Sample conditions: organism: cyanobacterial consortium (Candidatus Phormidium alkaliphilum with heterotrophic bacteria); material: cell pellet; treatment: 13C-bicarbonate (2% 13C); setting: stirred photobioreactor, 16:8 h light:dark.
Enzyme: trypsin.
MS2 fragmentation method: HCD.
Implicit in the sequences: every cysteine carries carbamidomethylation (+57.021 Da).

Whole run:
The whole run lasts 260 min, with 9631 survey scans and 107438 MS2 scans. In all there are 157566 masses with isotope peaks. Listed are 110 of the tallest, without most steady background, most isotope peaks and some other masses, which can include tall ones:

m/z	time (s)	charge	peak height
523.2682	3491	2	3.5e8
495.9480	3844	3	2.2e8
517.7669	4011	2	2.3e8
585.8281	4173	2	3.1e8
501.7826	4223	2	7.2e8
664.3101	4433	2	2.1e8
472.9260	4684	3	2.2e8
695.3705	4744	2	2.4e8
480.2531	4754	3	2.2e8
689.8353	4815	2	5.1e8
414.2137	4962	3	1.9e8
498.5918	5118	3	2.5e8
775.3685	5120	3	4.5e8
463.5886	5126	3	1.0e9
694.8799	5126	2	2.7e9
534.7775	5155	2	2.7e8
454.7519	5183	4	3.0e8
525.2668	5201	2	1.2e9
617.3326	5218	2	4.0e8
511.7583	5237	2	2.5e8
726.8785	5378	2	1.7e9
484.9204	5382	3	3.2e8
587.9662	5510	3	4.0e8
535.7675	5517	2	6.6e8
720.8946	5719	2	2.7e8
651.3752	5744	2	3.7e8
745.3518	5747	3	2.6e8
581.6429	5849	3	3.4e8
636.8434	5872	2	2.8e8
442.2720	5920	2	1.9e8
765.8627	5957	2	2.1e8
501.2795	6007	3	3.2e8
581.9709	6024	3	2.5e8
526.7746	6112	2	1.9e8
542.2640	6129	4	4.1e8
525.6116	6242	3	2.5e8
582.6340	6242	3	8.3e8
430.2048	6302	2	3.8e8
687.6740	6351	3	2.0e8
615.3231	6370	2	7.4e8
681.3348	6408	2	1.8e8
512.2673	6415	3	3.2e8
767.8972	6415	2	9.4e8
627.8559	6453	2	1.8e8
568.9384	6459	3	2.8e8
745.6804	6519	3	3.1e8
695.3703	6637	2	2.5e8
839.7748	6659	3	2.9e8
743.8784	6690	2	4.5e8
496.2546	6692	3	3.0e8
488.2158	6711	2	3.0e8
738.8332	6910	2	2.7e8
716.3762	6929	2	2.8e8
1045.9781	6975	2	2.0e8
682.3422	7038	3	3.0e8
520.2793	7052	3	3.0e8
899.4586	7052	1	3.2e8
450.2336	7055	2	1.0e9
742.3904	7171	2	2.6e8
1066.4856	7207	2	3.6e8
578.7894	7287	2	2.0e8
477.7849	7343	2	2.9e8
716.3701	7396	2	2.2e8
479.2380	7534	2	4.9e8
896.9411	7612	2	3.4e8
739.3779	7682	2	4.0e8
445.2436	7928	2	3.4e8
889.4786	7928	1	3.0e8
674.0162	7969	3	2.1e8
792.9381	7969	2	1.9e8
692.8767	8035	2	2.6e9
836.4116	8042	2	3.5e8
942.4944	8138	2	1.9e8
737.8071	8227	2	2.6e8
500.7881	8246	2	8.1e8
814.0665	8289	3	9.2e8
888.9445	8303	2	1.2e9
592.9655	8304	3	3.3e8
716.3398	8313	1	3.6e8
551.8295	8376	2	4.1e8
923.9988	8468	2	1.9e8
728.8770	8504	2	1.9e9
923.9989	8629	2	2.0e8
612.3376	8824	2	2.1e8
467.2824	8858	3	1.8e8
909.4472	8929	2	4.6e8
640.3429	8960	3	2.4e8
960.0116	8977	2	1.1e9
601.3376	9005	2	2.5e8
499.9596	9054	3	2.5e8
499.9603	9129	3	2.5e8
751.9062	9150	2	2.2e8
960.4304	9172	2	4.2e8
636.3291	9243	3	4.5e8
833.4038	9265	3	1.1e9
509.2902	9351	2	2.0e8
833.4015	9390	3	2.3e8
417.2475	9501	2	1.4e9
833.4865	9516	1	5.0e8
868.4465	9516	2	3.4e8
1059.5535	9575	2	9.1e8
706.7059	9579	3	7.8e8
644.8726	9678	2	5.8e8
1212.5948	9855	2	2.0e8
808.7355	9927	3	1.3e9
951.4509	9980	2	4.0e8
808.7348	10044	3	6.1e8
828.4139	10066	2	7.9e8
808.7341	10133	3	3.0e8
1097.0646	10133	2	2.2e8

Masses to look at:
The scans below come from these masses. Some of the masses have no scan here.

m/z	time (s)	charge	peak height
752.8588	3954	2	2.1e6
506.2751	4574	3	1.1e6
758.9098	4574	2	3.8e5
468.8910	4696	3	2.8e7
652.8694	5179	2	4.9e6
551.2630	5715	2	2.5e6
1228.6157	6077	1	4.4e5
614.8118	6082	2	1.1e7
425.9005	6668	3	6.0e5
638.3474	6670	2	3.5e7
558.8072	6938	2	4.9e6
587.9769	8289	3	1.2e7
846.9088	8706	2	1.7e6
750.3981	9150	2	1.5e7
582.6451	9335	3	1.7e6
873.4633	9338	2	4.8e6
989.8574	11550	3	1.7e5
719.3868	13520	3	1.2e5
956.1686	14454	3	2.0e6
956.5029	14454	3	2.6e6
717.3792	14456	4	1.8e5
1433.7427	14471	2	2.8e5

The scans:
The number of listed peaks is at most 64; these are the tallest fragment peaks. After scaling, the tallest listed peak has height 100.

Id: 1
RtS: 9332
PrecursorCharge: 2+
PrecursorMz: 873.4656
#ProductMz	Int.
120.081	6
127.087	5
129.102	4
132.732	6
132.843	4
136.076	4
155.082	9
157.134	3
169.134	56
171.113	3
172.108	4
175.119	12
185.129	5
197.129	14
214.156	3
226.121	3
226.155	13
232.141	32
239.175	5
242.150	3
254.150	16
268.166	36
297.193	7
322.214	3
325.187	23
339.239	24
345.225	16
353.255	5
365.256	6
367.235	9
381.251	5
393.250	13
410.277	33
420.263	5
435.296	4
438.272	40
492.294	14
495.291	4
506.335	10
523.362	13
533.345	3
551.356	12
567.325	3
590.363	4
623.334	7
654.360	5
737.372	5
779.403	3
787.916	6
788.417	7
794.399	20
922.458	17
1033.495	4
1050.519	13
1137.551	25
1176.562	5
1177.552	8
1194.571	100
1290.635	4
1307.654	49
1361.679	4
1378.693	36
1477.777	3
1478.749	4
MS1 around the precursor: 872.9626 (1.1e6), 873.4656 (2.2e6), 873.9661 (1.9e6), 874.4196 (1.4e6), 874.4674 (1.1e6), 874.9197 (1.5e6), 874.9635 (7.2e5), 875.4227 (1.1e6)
Labelled peaks: 120.081 -> immonium F | 127.087 -> GP-CO internal | 155.082 -> GP internal | 157.134 -> AL-CO internal | 169.134 -> PV-CO internal | 171.113 -> b2 | 175.119 -> y1 | 185.129 -> AL internal | 197.129 -> PV internal | 232.141 -> y2 | 242.150 -> ALG internal | 254.150 -> GPV internal | 268.166 -> b3 | 325.187 -> GPVA internal | 339.239 -> a4 | 345.225 -> y3 | 367.235 -> b4 | 381.251 -> PVAL internal | 410.277 -> a5 | 420.263 -> b5-H2O | 438.272 -> b5 | 492.294 -> y4 | 523.362 -> a6 | 533.345 -> b6-H2O | 551.356 -> b6 | 590.363 -> b7-H2O | 623.334 -> y5 | 737.372 -> y6 | 779.403 -> y15-NH3++ | 787.916 -> y15++ | 788.417 -> y15++ isotope | 794.399 -> y7 | 922.458 -> y8 | 1033.495 -> y9-NH3 | 1050.519 -> y9 | 1137.551 -> y10 | 1176.562 -> y11-H2O | 1177.552 -> y11-NH3 | 1194.571 -> y11 | 1290.635 -> y12-NH3 | 1307.654 -> y12 | 1378.693 -> y13
Best candidate: LGPVALGSQQGNMFLGR with an M+1 precursor
Certainty: 99%

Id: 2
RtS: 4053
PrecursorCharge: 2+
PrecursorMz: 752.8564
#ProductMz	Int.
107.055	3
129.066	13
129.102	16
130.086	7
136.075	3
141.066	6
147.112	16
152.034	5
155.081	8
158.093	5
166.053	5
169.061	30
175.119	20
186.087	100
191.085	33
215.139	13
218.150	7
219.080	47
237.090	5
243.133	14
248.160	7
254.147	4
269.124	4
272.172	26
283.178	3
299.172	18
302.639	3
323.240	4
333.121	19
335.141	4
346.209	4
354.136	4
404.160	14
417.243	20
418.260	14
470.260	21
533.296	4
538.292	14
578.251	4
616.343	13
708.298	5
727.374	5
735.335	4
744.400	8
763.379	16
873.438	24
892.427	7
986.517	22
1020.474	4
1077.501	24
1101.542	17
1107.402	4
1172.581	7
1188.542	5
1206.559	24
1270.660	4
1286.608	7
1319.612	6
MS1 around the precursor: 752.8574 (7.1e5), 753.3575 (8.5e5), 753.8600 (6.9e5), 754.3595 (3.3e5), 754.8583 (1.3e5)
Labelled peaks: no assignments
Best candidate: unassigned

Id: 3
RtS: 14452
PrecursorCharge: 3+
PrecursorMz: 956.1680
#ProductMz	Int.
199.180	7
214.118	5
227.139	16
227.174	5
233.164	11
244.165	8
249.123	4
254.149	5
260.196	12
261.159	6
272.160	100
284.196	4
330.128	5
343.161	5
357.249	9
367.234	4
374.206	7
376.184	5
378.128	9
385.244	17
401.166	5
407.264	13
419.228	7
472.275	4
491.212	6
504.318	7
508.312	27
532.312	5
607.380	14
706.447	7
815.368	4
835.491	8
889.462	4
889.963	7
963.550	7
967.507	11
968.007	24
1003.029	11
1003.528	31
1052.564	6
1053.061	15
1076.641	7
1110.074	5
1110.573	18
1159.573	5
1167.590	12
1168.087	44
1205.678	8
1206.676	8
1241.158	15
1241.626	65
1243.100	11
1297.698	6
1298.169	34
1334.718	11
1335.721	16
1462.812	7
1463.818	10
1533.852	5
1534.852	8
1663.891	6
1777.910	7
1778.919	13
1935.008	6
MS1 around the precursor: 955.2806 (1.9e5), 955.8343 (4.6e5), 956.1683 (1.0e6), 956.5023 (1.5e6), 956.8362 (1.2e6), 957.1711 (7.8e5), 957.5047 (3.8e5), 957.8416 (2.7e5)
Labelled peaks: 260.196 -> y2 | 407.264 -> y3 | 508.312 -> y4 | 607.380 -> y5 | 706.447 -> y6 | 835.491 -> y7 | 963.550 -> y8 | 1076.641 -> y9 | 1205.678 -> y10 | 1206.676 -> y10 isotope | 1334.718 -> y11 | 1335.721 -> y11 isotope | 1462.812 -> y12 | 1463.818 -> y12 isotope | 1533.852 -> y13 | 1534.852 -> y13 isotope
Best candidate: TGVVFDDVAGIEEAKEELQEVVTFLK with an M+1 precursor
Certainty: 90%

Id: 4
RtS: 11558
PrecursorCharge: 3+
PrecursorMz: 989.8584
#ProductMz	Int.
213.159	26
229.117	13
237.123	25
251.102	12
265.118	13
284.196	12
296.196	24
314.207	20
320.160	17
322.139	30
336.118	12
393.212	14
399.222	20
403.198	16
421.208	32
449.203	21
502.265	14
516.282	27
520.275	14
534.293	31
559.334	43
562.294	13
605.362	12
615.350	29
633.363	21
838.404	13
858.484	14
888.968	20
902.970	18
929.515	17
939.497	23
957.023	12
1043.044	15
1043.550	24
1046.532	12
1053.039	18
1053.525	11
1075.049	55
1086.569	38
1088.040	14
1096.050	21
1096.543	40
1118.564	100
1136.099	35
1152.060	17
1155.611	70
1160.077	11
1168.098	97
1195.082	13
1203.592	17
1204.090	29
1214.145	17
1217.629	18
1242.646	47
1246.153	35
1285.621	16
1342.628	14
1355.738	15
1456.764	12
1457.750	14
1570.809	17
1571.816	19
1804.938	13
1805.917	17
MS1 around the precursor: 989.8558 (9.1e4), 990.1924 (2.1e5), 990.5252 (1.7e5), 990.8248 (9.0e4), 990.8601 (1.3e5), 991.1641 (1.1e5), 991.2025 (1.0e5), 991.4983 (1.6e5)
Labelled peaks: 213.159 -> b2 | 284.196 -> IGL internal | 296.196 -> b3-H2O | 314.207 -> b3 | 320.160 -> YGV internal | 322.139 -> TYG internal | 421.208 -> VTYG internal | 516.282 -> b5-H2O | 534.293 -> b5 | 605.362 -> a6 | 615.350 -> b6-H2O | 633.363 -> b6 | 888.968 -> y15++ | 939.497 -> y16++ | 1043.044 -> y19-CH4SO++ | 1043.550 -> y19-CH4SO++ isotope | 1046.532 -> y18++ | 1075.049 -> y19++ | 1086.569 -> y20-CH4SO++ | 1118.564 -> y20++ | 1136.099 -> y21-CH4SO++ | 1168.098 -> y21++ | 1214.145 -> y23-CH4SO++ | 1217.629 -> y22++ | 1246.153 -> y23++
Best candidate: LVTYGVVSGDVTPIEEIGLVGVREM[+15.9949]YR
Certainty: 90%

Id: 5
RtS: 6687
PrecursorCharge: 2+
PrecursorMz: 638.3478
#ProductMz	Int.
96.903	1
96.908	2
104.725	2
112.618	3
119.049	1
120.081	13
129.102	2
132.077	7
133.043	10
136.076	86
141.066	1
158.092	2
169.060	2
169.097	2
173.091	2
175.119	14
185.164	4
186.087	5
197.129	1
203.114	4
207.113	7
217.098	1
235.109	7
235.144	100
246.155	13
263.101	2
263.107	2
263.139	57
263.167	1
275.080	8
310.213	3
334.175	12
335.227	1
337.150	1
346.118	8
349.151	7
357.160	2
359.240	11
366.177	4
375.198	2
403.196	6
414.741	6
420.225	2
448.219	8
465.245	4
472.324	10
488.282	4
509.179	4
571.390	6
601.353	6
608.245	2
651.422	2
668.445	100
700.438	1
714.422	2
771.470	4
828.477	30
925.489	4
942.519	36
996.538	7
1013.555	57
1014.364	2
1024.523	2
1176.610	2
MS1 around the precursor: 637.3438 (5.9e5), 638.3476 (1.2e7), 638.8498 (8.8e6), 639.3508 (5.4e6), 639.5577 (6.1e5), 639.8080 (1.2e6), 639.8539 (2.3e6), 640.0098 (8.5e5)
Labelled peaks: 133.043 -> immonium C(cam) | 136.076 -> immonium Y | 158.092 -> y1-NH3 | 175.119 -> y1 | 186.087 -> AN internal | 197.129 -> PV internal | 207.113 -> YA-CO internal | 235.109 -> YA internal | 235.144 -> a2 | 246.155 -> y2 | 263.139 -> b2 | 275.080 -> NC internal | 310.213 -> PVL internal | 334.175 -> b3 | 346.118 -> ANC internal | 349.151 -> YAN internal | 357.160 -> CPV internal | 359.240 -> y3 | 414.741 -> y7++ | 420.225 -> a4 | 448.219 -> b4 | 472.324 -> y4 | 509.179 -> YANC internal | 571.390 -> y5 | 608.245 -> b5 | 651.422 -> y6-NH3 | 668.445 -> y6 | 828.477 -> y7 | 925.489 -> y8-NH3 | 942.519 -> y8 | 1013.555 -> y9 | 1176.610 -> y10
Best candidate: VYANCPVLLAR
Certainty: 99%

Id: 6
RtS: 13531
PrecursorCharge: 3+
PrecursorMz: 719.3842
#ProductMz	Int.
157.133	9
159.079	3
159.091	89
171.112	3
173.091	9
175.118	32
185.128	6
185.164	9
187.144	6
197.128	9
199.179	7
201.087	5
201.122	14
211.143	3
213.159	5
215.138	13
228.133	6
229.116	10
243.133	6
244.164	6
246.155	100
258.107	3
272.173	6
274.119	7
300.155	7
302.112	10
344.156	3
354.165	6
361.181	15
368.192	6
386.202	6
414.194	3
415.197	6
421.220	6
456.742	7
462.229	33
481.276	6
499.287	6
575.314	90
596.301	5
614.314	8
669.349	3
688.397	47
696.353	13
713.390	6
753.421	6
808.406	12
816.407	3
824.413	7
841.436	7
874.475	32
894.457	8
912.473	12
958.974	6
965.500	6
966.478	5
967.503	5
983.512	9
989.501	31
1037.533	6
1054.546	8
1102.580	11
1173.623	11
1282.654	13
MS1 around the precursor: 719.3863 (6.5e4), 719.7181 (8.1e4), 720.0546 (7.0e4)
Labelled peaks: 157.133 -> AL-CO internal | 159.091 -> immonium W | 171.112 -> b2 | 175.118 -> y1 | 185.128 -> AL internal | 187.144 -> TI-CO internal | 197.128 -> TI-H2O internal | 201.122 -> ID-CO internal | 215.138 -> TI internal | 228.133 -> VQ internal | 229.116 -> ID internal | 246.155 -> y2 | 274.119 -> DW-CO internal | 300.155 -> ALD internal | 302.112 -> DW internal | 344.156 -> y3-NH3 | 361.181 -> y3 | 368.192 -> b4-H2O | 386.202 -> b4 | 414.194 -> DVQA internal | 415.197 -> LDW internal | 462.229 -> y4 | 481.276 -> b5-H2O | 499.287 -> b5 | 575.314 -> y5 | 596.301 -> b6-H2O | 614.314 -> b6 | 688.397 -> y6 | 696.353 -> b7-NH3 | 824.413 -> b8-NH3 | 841.436 -> b8 | 874.475 -> y7 | 894.457 -> b9-H2O | 912.473 -> b9 | 965.500 -> b10-H2O | 966.478 -> b10-NH3 | 983.512 -> b10 | 989.501 -> y8 | 1037.533 -> b11-NH3 | 1054.546 -> b11 | 1102.580 -> y9 | 1173.623 -> y10 | 1282.654 -> b13
Best candidate: LGNTIDVQAAALDWLITDAR
Certainty: 99%

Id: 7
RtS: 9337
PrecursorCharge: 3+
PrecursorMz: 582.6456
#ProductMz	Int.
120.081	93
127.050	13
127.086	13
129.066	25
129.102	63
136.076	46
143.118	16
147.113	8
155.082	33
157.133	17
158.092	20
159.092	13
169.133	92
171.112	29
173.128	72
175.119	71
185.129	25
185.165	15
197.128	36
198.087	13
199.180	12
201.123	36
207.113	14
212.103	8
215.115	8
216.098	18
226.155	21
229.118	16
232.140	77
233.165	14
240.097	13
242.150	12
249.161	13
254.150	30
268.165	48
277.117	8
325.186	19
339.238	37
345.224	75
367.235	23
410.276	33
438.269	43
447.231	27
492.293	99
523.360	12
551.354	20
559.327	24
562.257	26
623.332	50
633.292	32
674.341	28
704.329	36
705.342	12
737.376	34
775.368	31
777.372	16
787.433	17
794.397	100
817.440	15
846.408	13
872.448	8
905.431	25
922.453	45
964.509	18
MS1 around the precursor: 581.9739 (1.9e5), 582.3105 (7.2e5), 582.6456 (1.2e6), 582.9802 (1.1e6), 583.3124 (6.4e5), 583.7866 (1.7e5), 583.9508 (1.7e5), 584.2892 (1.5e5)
Labelled peaks: 120.081 -> immonium F | 127.086 -> GP-CO internal | 143.118 -> a2 | 155.082 -> GP internal | 157.133 -> AL-CO internal | 158.092 -> y1-NH3 | 169.133 -> PV-CO internal | 171.112 -> b2 | 175.119 -> y1 | 185.129 -> AL internal | 197.128 -> PV internal | 198.087 -> SQ-H2O internal | 215.115 -> y2-NH3 | 216.098 -> SQ internal | 232.140 -> y2 | 242.150 -> ALG internal | 254.150 -> GPV internal | 268.165 -> b3 | 325.186 -> GPVA internal | 339.238 -> a4 | 345.224 -> y3 | 367.235 -> b4 | 410.276 -> a5 | 438.269 -> b5 | 492.293 -> y4 | 523.360 -> a6 | 551.354 -> b6 | 623.332 -> y5 | 737.376 -> y6 | 777.372 -> y7-NH3 | 794.397 -> y7 | 905.431 -> y8-NH3 | 922.453 -> y8
Best candidate: LGPVALGSQQGNMFLGR with an M+1 precursor
Certainty: 99%

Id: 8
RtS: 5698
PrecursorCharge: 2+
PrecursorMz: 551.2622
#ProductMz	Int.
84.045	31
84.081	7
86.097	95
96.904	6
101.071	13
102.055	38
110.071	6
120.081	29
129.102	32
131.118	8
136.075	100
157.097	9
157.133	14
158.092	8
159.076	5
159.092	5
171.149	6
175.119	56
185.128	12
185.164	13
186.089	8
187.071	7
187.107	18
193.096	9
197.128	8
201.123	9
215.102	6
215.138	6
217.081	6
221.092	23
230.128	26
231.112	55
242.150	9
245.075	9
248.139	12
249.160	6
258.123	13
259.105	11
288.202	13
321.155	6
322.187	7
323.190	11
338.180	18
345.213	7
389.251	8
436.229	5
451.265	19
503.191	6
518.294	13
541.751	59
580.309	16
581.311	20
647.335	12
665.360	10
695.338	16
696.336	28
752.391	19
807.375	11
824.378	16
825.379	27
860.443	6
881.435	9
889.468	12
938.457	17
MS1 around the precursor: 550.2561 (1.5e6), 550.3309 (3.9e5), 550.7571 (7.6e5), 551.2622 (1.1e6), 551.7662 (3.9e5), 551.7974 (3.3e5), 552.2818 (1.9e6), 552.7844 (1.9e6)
Labelled peaks: 84.045 -> immonium E-H2O | 86.097 -> immonium L/I | 102.055 -> immonium E | 120.081 -> immonium F | 136.075 -> immonium Y | 158.092 -> y1-NH3 | 175.119 -> y1 | 193.096 -> a2 | 221.092 -> b2 | 288.202 -> y2 | 389.251 -> y3 | 518.294 -> y4 | 665.360 -> y5 | 752.391 -> y6 | 881.435 -> y7 | 938.457 -> y8
Best candidate: YGESFETLR
Certainty: 99%

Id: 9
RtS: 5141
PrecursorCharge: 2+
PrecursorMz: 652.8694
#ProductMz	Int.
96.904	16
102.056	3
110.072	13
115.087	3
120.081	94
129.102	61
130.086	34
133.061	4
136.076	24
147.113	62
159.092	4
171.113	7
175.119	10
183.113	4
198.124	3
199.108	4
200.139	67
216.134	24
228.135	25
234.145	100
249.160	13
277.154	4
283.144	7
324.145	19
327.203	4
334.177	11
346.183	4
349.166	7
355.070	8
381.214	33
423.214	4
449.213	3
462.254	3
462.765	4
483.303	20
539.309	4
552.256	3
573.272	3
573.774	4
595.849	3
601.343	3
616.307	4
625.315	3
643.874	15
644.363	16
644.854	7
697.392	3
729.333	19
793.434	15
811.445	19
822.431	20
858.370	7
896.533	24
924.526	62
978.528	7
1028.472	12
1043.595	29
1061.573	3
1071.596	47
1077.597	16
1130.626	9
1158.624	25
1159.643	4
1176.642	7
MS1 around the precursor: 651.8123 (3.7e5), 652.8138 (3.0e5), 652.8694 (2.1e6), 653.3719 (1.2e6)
Labelled peaks: no assignments
Best candidate: no confident match

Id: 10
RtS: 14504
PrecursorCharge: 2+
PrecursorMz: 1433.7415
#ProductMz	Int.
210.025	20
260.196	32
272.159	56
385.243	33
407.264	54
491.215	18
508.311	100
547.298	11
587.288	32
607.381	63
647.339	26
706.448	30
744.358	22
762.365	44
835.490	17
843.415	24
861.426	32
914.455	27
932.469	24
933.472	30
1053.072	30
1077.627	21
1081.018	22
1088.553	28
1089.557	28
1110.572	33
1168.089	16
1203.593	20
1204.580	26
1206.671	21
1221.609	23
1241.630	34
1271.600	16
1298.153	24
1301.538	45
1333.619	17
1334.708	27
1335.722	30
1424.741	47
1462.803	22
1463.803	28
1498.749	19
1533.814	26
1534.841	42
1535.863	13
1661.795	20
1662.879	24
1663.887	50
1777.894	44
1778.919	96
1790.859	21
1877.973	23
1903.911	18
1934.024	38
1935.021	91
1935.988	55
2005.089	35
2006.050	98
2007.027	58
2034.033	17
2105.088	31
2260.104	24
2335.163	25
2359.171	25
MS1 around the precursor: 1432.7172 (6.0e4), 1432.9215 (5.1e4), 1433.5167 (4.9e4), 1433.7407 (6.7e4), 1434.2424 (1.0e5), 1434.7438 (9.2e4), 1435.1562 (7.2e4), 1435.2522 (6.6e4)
Labelled peaks: 260.196 -> y2 | 407.264 -> y3 | 508.311 -> y4 | 607.381 -> y5 | 706.448 -> y6 | 835.490 -> y7 | 1077.627 -> y9 | 1081.018 -> b20++ | 1203.593 -> b12 | 1206.671 -> y10 | 1221.609 -> b23-H2O++ | 1335.722 -> y11 | 1424.741 -> p-H2O++ | 1463.803 -> y12 | 1534.841 -> y13 | 1663.887 -> y14 | 2034.033 -> y18 | 2260.104 -> b21 | 2359.171 -> b22
Best candidate: TGVVFDDVAGIEEAKEELQ[+0.9840]EVVTFLK
Certainty: 85%
Other contenders: something else - 15%

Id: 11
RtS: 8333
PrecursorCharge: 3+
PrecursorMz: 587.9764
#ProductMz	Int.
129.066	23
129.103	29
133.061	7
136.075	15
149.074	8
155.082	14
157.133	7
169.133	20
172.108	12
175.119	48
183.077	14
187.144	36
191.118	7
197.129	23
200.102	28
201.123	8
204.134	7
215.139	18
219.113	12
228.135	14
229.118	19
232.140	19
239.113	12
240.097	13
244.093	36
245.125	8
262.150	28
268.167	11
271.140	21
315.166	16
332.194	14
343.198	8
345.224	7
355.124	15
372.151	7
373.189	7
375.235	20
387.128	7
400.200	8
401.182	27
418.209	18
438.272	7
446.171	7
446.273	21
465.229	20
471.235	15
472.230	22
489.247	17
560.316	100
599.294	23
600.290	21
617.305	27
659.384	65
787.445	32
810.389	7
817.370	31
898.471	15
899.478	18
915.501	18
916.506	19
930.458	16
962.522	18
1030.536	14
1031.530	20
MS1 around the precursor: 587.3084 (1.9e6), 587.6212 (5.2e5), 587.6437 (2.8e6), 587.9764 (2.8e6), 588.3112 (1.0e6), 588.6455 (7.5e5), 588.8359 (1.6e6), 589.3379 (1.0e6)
Labelled peaks: 175.119 -> y1 | 232.140 -> y2 | 268.167 -> b3 | 345.224 -> y3 | 438.272 -> b5 | 810.389 -> y7
Best candidate: LGPVALGSQQGNM[+15.9949]FLGR with an M+1 precursor
Certainty: 75%
Other contenders: something else - 25%

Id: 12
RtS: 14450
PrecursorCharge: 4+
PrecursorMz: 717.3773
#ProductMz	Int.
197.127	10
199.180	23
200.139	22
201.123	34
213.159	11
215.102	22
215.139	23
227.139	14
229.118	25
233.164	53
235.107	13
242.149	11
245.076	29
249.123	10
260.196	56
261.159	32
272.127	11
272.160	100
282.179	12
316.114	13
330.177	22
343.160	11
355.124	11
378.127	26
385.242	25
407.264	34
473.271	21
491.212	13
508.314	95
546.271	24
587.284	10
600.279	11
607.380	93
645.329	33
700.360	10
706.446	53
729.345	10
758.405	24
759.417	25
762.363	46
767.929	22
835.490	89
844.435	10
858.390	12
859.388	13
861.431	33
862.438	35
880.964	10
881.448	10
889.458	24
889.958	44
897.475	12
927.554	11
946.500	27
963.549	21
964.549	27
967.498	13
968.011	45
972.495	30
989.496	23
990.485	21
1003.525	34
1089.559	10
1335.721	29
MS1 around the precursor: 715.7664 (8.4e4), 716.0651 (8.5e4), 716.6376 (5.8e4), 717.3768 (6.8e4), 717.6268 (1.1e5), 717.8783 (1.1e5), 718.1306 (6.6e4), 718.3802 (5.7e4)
Labelled peaks: 242.149 -> AGI internal | 260.196 -> y2 | 343.160 -> DVAG internal | 378.127 -> FDD internal | 407.264 -> y3 | 473.271 -> y8-H2O++ | 508.314 -> y4 | 607.380 -> y5 | 706.446 -> y6 | 835.490 -> y7 | 963.549 -> y8 | 964.549 -> y8 isotope
Best candidate: TGVVFDDVAGIEEAKEELQEVVTFLK with an M+1 precursor
Certainty: 90%

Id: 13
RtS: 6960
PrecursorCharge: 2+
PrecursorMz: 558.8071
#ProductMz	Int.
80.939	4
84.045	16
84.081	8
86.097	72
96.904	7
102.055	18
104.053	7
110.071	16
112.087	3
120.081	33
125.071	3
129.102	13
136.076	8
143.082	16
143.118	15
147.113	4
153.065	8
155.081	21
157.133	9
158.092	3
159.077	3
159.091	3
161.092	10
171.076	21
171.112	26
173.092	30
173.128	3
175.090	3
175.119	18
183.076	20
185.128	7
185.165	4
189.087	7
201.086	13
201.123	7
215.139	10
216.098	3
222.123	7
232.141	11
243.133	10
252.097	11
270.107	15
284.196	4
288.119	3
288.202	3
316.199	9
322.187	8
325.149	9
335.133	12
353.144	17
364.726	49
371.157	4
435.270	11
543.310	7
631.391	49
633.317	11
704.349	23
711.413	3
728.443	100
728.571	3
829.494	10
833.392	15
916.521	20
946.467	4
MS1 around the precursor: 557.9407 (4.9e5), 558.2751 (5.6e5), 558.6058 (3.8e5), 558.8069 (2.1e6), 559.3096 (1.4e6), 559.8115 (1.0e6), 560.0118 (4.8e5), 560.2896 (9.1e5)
Labelled peaks: 84.045 -> immonium E-H2O | 86.097 -> immonium L/I | 102.055 -> a1 | 112.087 -> immonium R-NH3 | 120.081 -> immonium F | 158.092 -> y1-NH3 | 159.077 -> AS internal | 161.092 -> ST-CO internal | 171.076 -> ST-H2O internal | 173.092 -> a2 | 175.119 -> y1 | 183.076 -> b2-H2O | 189.087 -> ST internal | 201.086 -> b2 | 270.107 -> b3-H2O | 288.119 -> b3 | 316.199 -> y5++ | 322.187 -> y2 | 364.726 -> y6++ | 371.157 -> b4-H2O | 435.270 -> y3 | 631.391 -> y5 | 711.413 -> y6-NH3 | 728.443 -> y6 | 829.494 -> y7 | 916.521 -> y8
Best candidate: EASTPPVLFR
Certainty: 99%

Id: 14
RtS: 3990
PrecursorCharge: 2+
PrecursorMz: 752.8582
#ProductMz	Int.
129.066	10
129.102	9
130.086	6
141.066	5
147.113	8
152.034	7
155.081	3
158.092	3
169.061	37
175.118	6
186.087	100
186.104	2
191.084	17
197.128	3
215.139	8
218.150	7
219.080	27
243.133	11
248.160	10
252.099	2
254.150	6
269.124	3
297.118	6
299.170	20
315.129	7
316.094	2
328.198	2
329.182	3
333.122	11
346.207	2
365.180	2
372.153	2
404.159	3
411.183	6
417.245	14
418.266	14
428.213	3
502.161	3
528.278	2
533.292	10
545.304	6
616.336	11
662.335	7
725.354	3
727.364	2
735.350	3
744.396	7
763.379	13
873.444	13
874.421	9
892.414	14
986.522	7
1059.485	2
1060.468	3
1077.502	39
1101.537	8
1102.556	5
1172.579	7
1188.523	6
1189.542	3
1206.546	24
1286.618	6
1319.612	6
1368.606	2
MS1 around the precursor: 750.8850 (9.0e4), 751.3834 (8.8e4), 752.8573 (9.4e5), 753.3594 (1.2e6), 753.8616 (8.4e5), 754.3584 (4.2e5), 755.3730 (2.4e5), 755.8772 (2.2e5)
Labelled peaks: no assignments
Best candidate: no reliable match

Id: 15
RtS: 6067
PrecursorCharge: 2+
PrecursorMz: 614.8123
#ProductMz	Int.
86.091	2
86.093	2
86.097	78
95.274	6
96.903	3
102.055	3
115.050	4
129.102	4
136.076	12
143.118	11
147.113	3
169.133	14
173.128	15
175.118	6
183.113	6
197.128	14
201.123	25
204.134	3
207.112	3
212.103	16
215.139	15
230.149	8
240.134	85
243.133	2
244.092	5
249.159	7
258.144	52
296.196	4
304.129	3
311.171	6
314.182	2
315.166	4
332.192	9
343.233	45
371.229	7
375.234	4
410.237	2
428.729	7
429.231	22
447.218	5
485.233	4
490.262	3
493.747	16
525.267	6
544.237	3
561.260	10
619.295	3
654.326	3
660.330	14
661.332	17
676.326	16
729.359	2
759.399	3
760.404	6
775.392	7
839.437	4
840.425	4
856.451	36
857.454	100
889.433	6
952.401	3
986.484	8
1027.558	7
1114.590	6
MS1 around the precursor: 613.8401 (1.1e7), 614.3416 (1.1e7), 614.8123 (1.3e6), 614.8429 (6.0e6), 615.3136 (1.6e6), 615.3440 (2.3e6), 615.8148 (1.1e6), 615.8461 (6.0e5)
Labelled peaks: 86.097 -> immonium L/I | 102.055 -> a1 | 175.118 -> y1 | 215.139 -> a2 | 243.133 -> b2 | 311.171 -> PNV internal | 375.234 -> y3 | 485.233 -> y9-NH3++ | 490.262 -> y4 | 493.747 -> y9++ | 676.326 -> y6 | 775.392 -> y7 | 889.433 -> y8 | 986.484 -> y9
Best candidate: EIPNVGEDSLR
Certainty: 99%
Probably co-isolated: ISGLPVVNDQGK/2 at m/z 613.84, with 147.113 -> y1 | 201.123 -> b2 | 204.134 -> y2 | 258.144 -> b3 | 332.192 -> y3 | 371.229 -> b4 | 447.218 -> y4 | 561.260 -> y5 | 660.330 -> y6 | 759.399 -> y7 | 856.451 -> y8

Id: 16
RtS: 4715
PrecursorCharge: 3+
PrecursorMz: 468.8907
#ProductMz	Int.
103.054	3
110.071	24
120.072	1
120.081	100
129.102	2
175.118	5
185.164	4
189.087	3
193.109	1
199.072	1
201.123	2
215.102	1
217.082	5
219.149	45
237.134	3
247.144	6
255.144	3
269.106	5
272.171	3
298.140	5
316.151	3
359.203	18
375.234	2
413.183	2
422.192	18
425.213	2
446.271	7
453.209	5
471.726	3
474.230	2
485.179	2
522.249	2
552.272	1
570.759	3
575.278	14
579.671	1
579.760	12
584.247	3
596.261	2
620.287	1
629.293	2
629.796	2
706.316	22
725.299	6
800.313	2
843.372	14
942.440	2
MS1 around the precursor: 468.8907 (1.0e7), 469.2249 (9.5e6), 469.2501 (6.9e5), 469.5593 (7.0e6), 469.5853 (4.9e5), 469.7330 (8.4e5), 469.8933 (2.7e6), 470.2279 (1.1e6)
Labelled peaks: 110.071 -> immonium H | 120.081 -> immonium F | 175.118 -> y1 | 189.087 -> DT-CO internal | 199.072 -> DT-H2O internal | 201.123 -> TV internal | 215.102 -> VD internal | 217.082 -> DT internal | 219.149 -> a2 | 237.134 -> VH internal | 247.144 -> b2 | 255.144 -> y2-NH3 | 272.171 -> y2 | 298.140 -> VDT-H2O internal | 316.151 -> VDT internal | 413.183 -> y7-H2O++ | 422.192 -> y7++ | 453.209 -> DTVH internal | 471.726 -> y8++ | 522.249 -> y9++ | 570.759 -> y10-H2O++ | 579.760 -> y10++ | 620.287 -> y11-H2O++ | 629.293 -> y11++ | 629.796 -> y11++ isotope | 706.316 -> y6 | 843.372 -> y7 | 942.440 -> y8
Best candidate: FVDTVHM[+15.9949]TDAPR
Certainty: 65%
Other contenders: FVDTVHMTDAP[+15.9949]R - 35%

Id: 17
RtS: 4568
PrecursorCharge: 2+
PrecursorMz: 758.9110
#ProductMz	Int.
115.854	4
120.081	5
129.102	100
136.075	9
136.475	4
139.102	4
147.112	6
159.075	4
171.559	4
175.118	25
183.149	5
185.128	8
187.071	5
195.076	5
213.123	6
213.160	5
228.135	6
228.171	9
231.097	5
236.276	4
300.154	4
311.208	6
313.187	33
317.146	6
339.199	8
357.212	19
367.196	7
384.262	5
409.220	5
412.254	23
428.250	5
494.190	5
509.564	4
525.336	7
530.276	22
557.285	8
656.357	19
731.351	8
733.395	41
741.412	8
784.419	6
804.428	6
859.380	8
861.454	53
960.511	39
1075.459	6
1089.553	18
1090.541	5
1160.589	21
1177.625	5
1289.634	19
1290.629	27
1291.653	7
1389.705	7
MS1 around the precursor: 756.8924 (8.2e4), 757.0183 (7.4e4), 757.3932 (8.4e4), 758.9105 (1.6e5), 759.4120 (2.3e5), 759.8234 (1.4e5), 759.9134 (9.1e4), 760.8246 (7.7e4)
Labelled peaks: 136.075 -> immonium Y | 175.118 -> y1 | 228.135 -> QV internal | 228.171 -> b2 | 300.154 -> VEA internal | 339.199 -> b3-H2O | 357.212 -> b3 | 409.220 -> y3 | 428.250 -> b4 | 557.285 -> b5 | 656.357 -> b6 | 733.395 -> y6 | 784.419 -> b8 | 804.428 -> y7 | 861.454 -> y8 | 960.511 -> y9 | 1089.553 -> y10 | 1160.589 -> y11 | 1289.634 -> y12 | 1290.629 -> y12 isotope
Best candidate: KVEAEVGAPQVAYR
Certainty: 99%

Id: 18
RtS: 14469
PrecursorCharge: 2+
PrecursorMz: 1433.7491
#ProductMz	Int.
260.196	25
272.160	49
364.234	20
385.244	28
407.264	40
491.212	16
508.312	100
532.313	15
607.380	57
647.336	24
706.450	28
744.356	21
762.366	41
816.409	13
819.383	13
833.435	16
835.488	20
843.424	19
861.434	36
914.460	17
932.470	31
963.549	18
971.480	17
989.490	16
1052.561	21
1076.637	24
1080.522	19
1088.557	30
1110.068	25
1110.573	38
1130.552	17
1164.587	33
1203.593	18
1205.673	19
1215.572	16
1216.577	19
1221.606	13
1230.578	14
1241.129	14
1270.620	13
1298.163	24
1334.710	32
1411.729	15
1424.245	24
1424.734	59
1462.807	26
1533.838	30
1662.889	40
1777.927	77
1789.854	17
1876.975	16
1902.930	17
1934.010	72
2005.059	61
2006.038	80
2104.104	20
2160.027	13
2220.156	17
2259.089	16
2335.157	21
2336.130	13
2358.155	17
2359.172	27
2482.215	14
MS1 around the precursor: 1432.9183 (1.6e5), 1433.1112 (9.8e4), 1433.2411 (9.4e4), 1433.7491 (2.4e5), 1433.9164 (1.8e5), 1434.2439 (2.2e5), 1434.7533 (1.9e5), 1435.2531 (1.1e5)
Labelled peaks: 260.196 -> y2 | 407.264 -> y3 | 508.312 -> y4 | 607.380 -> y5 | 706.450 -> y6 | 835.488 -> y7 | 963.549 -> y8 | 1076.637 -> y9 | 1080.522 -> b20++ | 1203.593 -> b12 | 1205.673 -> y10 | 1221.606 -> b23-NH3++ | 1334.710 -> y11 | 1424.245 -> p-H2O++ | 1424.734 -> p-NH3++ | 1462.807 -> y12 | 1533.838 -> y13 | 1662.889 -> y14 | 1789.854 -> b17 | 1902.930 -> b18 | 2160.027 -> b20 | 2259.089 -> b21 | 2358.155 -> b22 | 2359.172 -> b22 isotope
Best candidate: TGVVFDDVAGIEEAKEELQEVVTFLK with an M+1 precursor
Certainty: 99%

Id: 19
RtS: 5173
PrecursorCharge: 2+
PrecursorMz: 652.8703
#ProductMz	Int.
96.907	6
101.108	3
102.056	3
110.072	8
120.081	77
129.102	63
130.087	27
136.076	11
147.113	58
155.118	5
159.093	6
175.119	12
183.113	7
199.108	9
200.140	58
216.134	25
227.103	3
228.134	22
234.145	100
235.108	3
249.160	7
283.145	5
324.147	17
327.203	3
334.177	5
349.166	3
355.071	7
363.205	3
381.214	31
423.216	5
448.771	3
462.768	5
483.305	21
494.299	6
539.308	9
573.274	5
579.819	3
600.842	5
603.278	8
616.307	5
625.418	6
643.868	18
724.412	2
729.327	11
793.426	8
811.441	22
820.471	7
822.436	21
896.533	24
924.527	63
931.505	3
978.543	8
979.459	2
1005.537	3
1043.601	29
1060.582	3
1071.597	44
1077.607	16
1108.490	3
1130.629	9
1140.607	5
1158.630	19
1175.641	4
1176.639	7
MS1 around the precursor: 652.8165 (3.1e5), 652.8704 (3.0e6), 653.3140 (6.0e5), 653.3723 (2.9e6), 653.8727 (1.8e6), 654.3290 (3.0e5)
Labelled peaks: no assignments
Best candidate: no reliable match

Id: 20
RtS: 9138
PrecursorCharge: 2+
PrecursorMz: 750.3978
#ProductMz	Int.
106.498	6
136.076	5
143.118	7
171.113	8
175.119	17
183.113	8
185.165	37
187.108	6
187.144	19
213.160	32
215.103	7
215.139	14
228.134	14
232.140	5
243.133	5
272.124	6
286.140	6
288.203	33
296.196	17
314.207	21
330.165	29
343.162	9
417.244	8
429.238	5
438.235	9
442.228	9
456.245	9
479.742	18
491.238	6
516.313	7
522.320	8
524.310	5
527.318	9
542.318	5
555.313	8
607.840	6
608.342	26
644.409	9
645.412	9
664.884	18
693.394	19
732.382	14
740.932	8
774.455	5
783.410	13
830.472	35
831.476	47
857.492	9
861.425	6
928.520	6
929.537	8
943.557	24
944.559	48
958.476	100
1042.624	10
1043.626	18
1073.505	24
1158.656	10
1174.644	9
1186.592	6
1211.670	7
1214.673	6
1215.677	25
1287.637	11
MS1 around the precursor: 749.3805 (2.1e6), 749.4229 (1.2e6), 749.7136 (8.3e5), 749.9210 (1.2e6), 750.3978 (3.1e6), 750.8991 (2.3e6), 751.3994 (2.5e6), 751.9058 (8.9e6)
Labelled peaks: 175.119 -> y1 | 185.165 -> a2 | 213.160 -> b2 | 232.140 -> y2 | 296.196 -> b3-H2O | 314.207 -> b3 | 330.165 -> TLD internal | 429.238 -> VTLD internal | 479.742 -> y9++ | 491.238 -> y4 | 524.310 -> b5-H2O | 542.318 -> b5 | 732.382 -> y7 | 861.425 -> y8 | 958.476 -> y9 | 1073.505 -> y10 | 1186.592 -> y11 | 1287.637 -> y12
Best candidate: LVTLDPEGALCVGR
Certainty: 99%

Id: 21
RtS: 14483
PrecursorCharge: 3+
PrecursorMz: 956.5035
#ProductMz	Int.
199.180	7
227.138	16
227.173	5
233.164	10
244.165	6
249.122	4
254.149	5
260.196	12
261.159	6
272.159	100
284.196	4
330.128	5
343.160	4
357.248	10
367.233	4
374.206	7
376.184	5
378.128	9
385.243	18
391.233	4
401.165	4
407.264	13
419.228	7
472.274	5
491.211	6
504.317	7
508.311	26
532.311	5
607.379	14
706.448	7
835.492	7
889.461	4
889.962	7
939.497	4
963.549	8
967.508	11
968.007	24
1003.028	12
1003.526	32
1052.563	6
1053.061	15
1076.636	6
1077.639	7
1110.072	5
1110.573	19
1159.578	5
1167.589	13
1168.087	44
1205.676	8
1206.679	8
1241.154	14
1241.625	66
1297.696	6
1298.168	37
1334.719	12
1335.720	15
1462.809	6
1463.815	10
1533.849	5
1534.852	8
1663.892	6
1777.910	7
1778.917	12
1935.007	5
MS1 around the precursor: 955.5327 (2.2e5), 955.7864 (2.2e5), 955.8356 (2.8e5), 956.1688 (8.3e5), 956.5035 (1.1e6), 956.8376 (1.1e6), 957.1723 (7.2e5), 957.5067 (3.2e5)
Labelled peaks: 260.196 -> y2 | 407.264 -> y3 | 508.311 -> y4 | 607.379 -> y5 | 706.448 -> y6 | 835.492 -> y7 | 963.549 -> y8 | 1076.636 -> y9 | 1077.639 -> y9 isotope | 1205.676 -> y10 | 1206.679 -> y10 isotope | 1334.719 -> y11 | 1335.720 -> y11 isotope | 1462.809 -> y12 | 1463.815 -> y12 isotope | 1533.849 -> y13 | 1534.852 -> y13 isotope
Best candidate: TGVVFDDVAGIEEAKEELQEVVTFLK with an M+2 precursor
Certainty: 90%

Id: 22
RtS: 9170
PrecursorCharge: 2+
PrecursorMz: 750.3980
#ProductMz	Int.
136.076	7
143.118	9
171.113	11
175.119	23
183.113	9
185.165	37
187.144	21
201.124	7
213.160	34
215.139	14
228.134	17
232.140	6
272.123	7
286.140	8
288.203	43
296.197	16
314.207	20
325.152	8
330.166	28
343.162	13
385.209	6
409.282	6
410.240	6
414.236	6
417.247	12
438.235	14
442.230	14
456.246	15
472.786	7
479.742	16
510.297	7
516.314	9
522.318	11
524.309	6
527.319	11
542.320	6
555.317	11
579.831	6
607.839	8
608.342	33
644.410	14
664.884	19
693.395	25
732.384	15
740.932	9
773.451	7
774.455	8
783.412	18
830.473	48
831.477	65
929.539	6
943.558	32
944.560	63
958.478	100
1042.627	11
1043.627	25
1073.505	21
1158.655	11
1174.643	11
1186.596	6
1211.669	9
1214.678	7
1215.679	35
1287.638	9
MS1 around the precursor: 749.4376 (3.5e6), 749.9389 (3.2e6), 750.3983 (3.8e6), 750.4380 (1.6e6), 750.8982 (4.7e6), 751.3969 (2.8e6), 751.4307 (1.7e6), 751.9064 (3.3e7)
The same precursor as scan 20. Recurring here: that scan's y1, y2, y7, y9, y9++, y10, y11 and y12.
Labelled peaks: 175.119 -> y1 | 185.165 -> a2 | 213.160 -> b2 | 232.140 -> y2 | 296.197 -> b3-H2O | 314.207 -> b3 | 330.166 -> TLD internal | 409.282 -> b4-H2O | 479.742 -> y9++ | 524.309 -> b5-H2O | 542.320 -> b5 | 732.384 -> y7 | 958.478 -> y9 | 1073.505 -> y10 | 1186.596 -> y11 | 1287.638 -> y12
Best candidate: LVTLDPEGALCVGR
Certainty: 99%

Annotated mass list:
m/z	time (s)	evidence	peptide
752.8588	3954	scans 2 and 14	unassigned
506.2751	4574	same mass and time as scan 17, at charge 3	KVEAEVGAPQVAYR
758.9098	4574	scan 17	KVEAEVGAPQVAYR
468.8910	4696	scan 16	FVDTVHM[+15.9949]TDAPR (site uncertain)
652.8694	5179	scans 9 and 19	unassigned
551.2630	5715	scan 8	YGESFETLR
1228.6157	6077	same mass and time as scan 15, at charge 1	EIPNVGEDSLR
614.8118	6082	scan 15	EIPNVGEDSLR
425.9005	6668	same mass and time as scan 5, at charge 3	VYANCPVLLAR
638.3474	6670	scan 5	VYANCPVLLAR
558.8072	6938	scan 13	EASTPPVLFR
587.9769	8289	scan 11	LGPVALGSQQGNM[+15.9949]FLGR with an M+1 precursor (uncertain)
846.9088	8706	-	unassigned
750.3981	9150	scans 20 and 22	LVTLDPEGALCVGR
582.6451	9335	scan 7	LGPVALGSQQGNMFLGR with an M+1 precursor
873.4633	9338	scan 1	LGPVALGSQQGNMFLGR with an M+1 precursor
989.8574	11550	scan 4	LVTYGVVSGDVTPIEEIGLVGVREM[+15.9949]YR
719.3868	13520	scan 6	LGNTIDVQAAALDWLITDAR
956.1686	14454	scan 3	TGVVFDDVAGIEEAKEELQEVVTFLK with an M+1 precursor
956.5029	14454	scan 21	TGVVFDDVAGIEEAKEELQEVVTFLK with an M+2 precursor
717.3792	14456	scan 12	TGVVFDDVAGIEEAKEELQEVVTFLK with an M+1 precursor
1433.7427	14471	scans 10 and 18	TGVVFDDVAGIEEAKEELQEVVTFLK with an M+1 precursor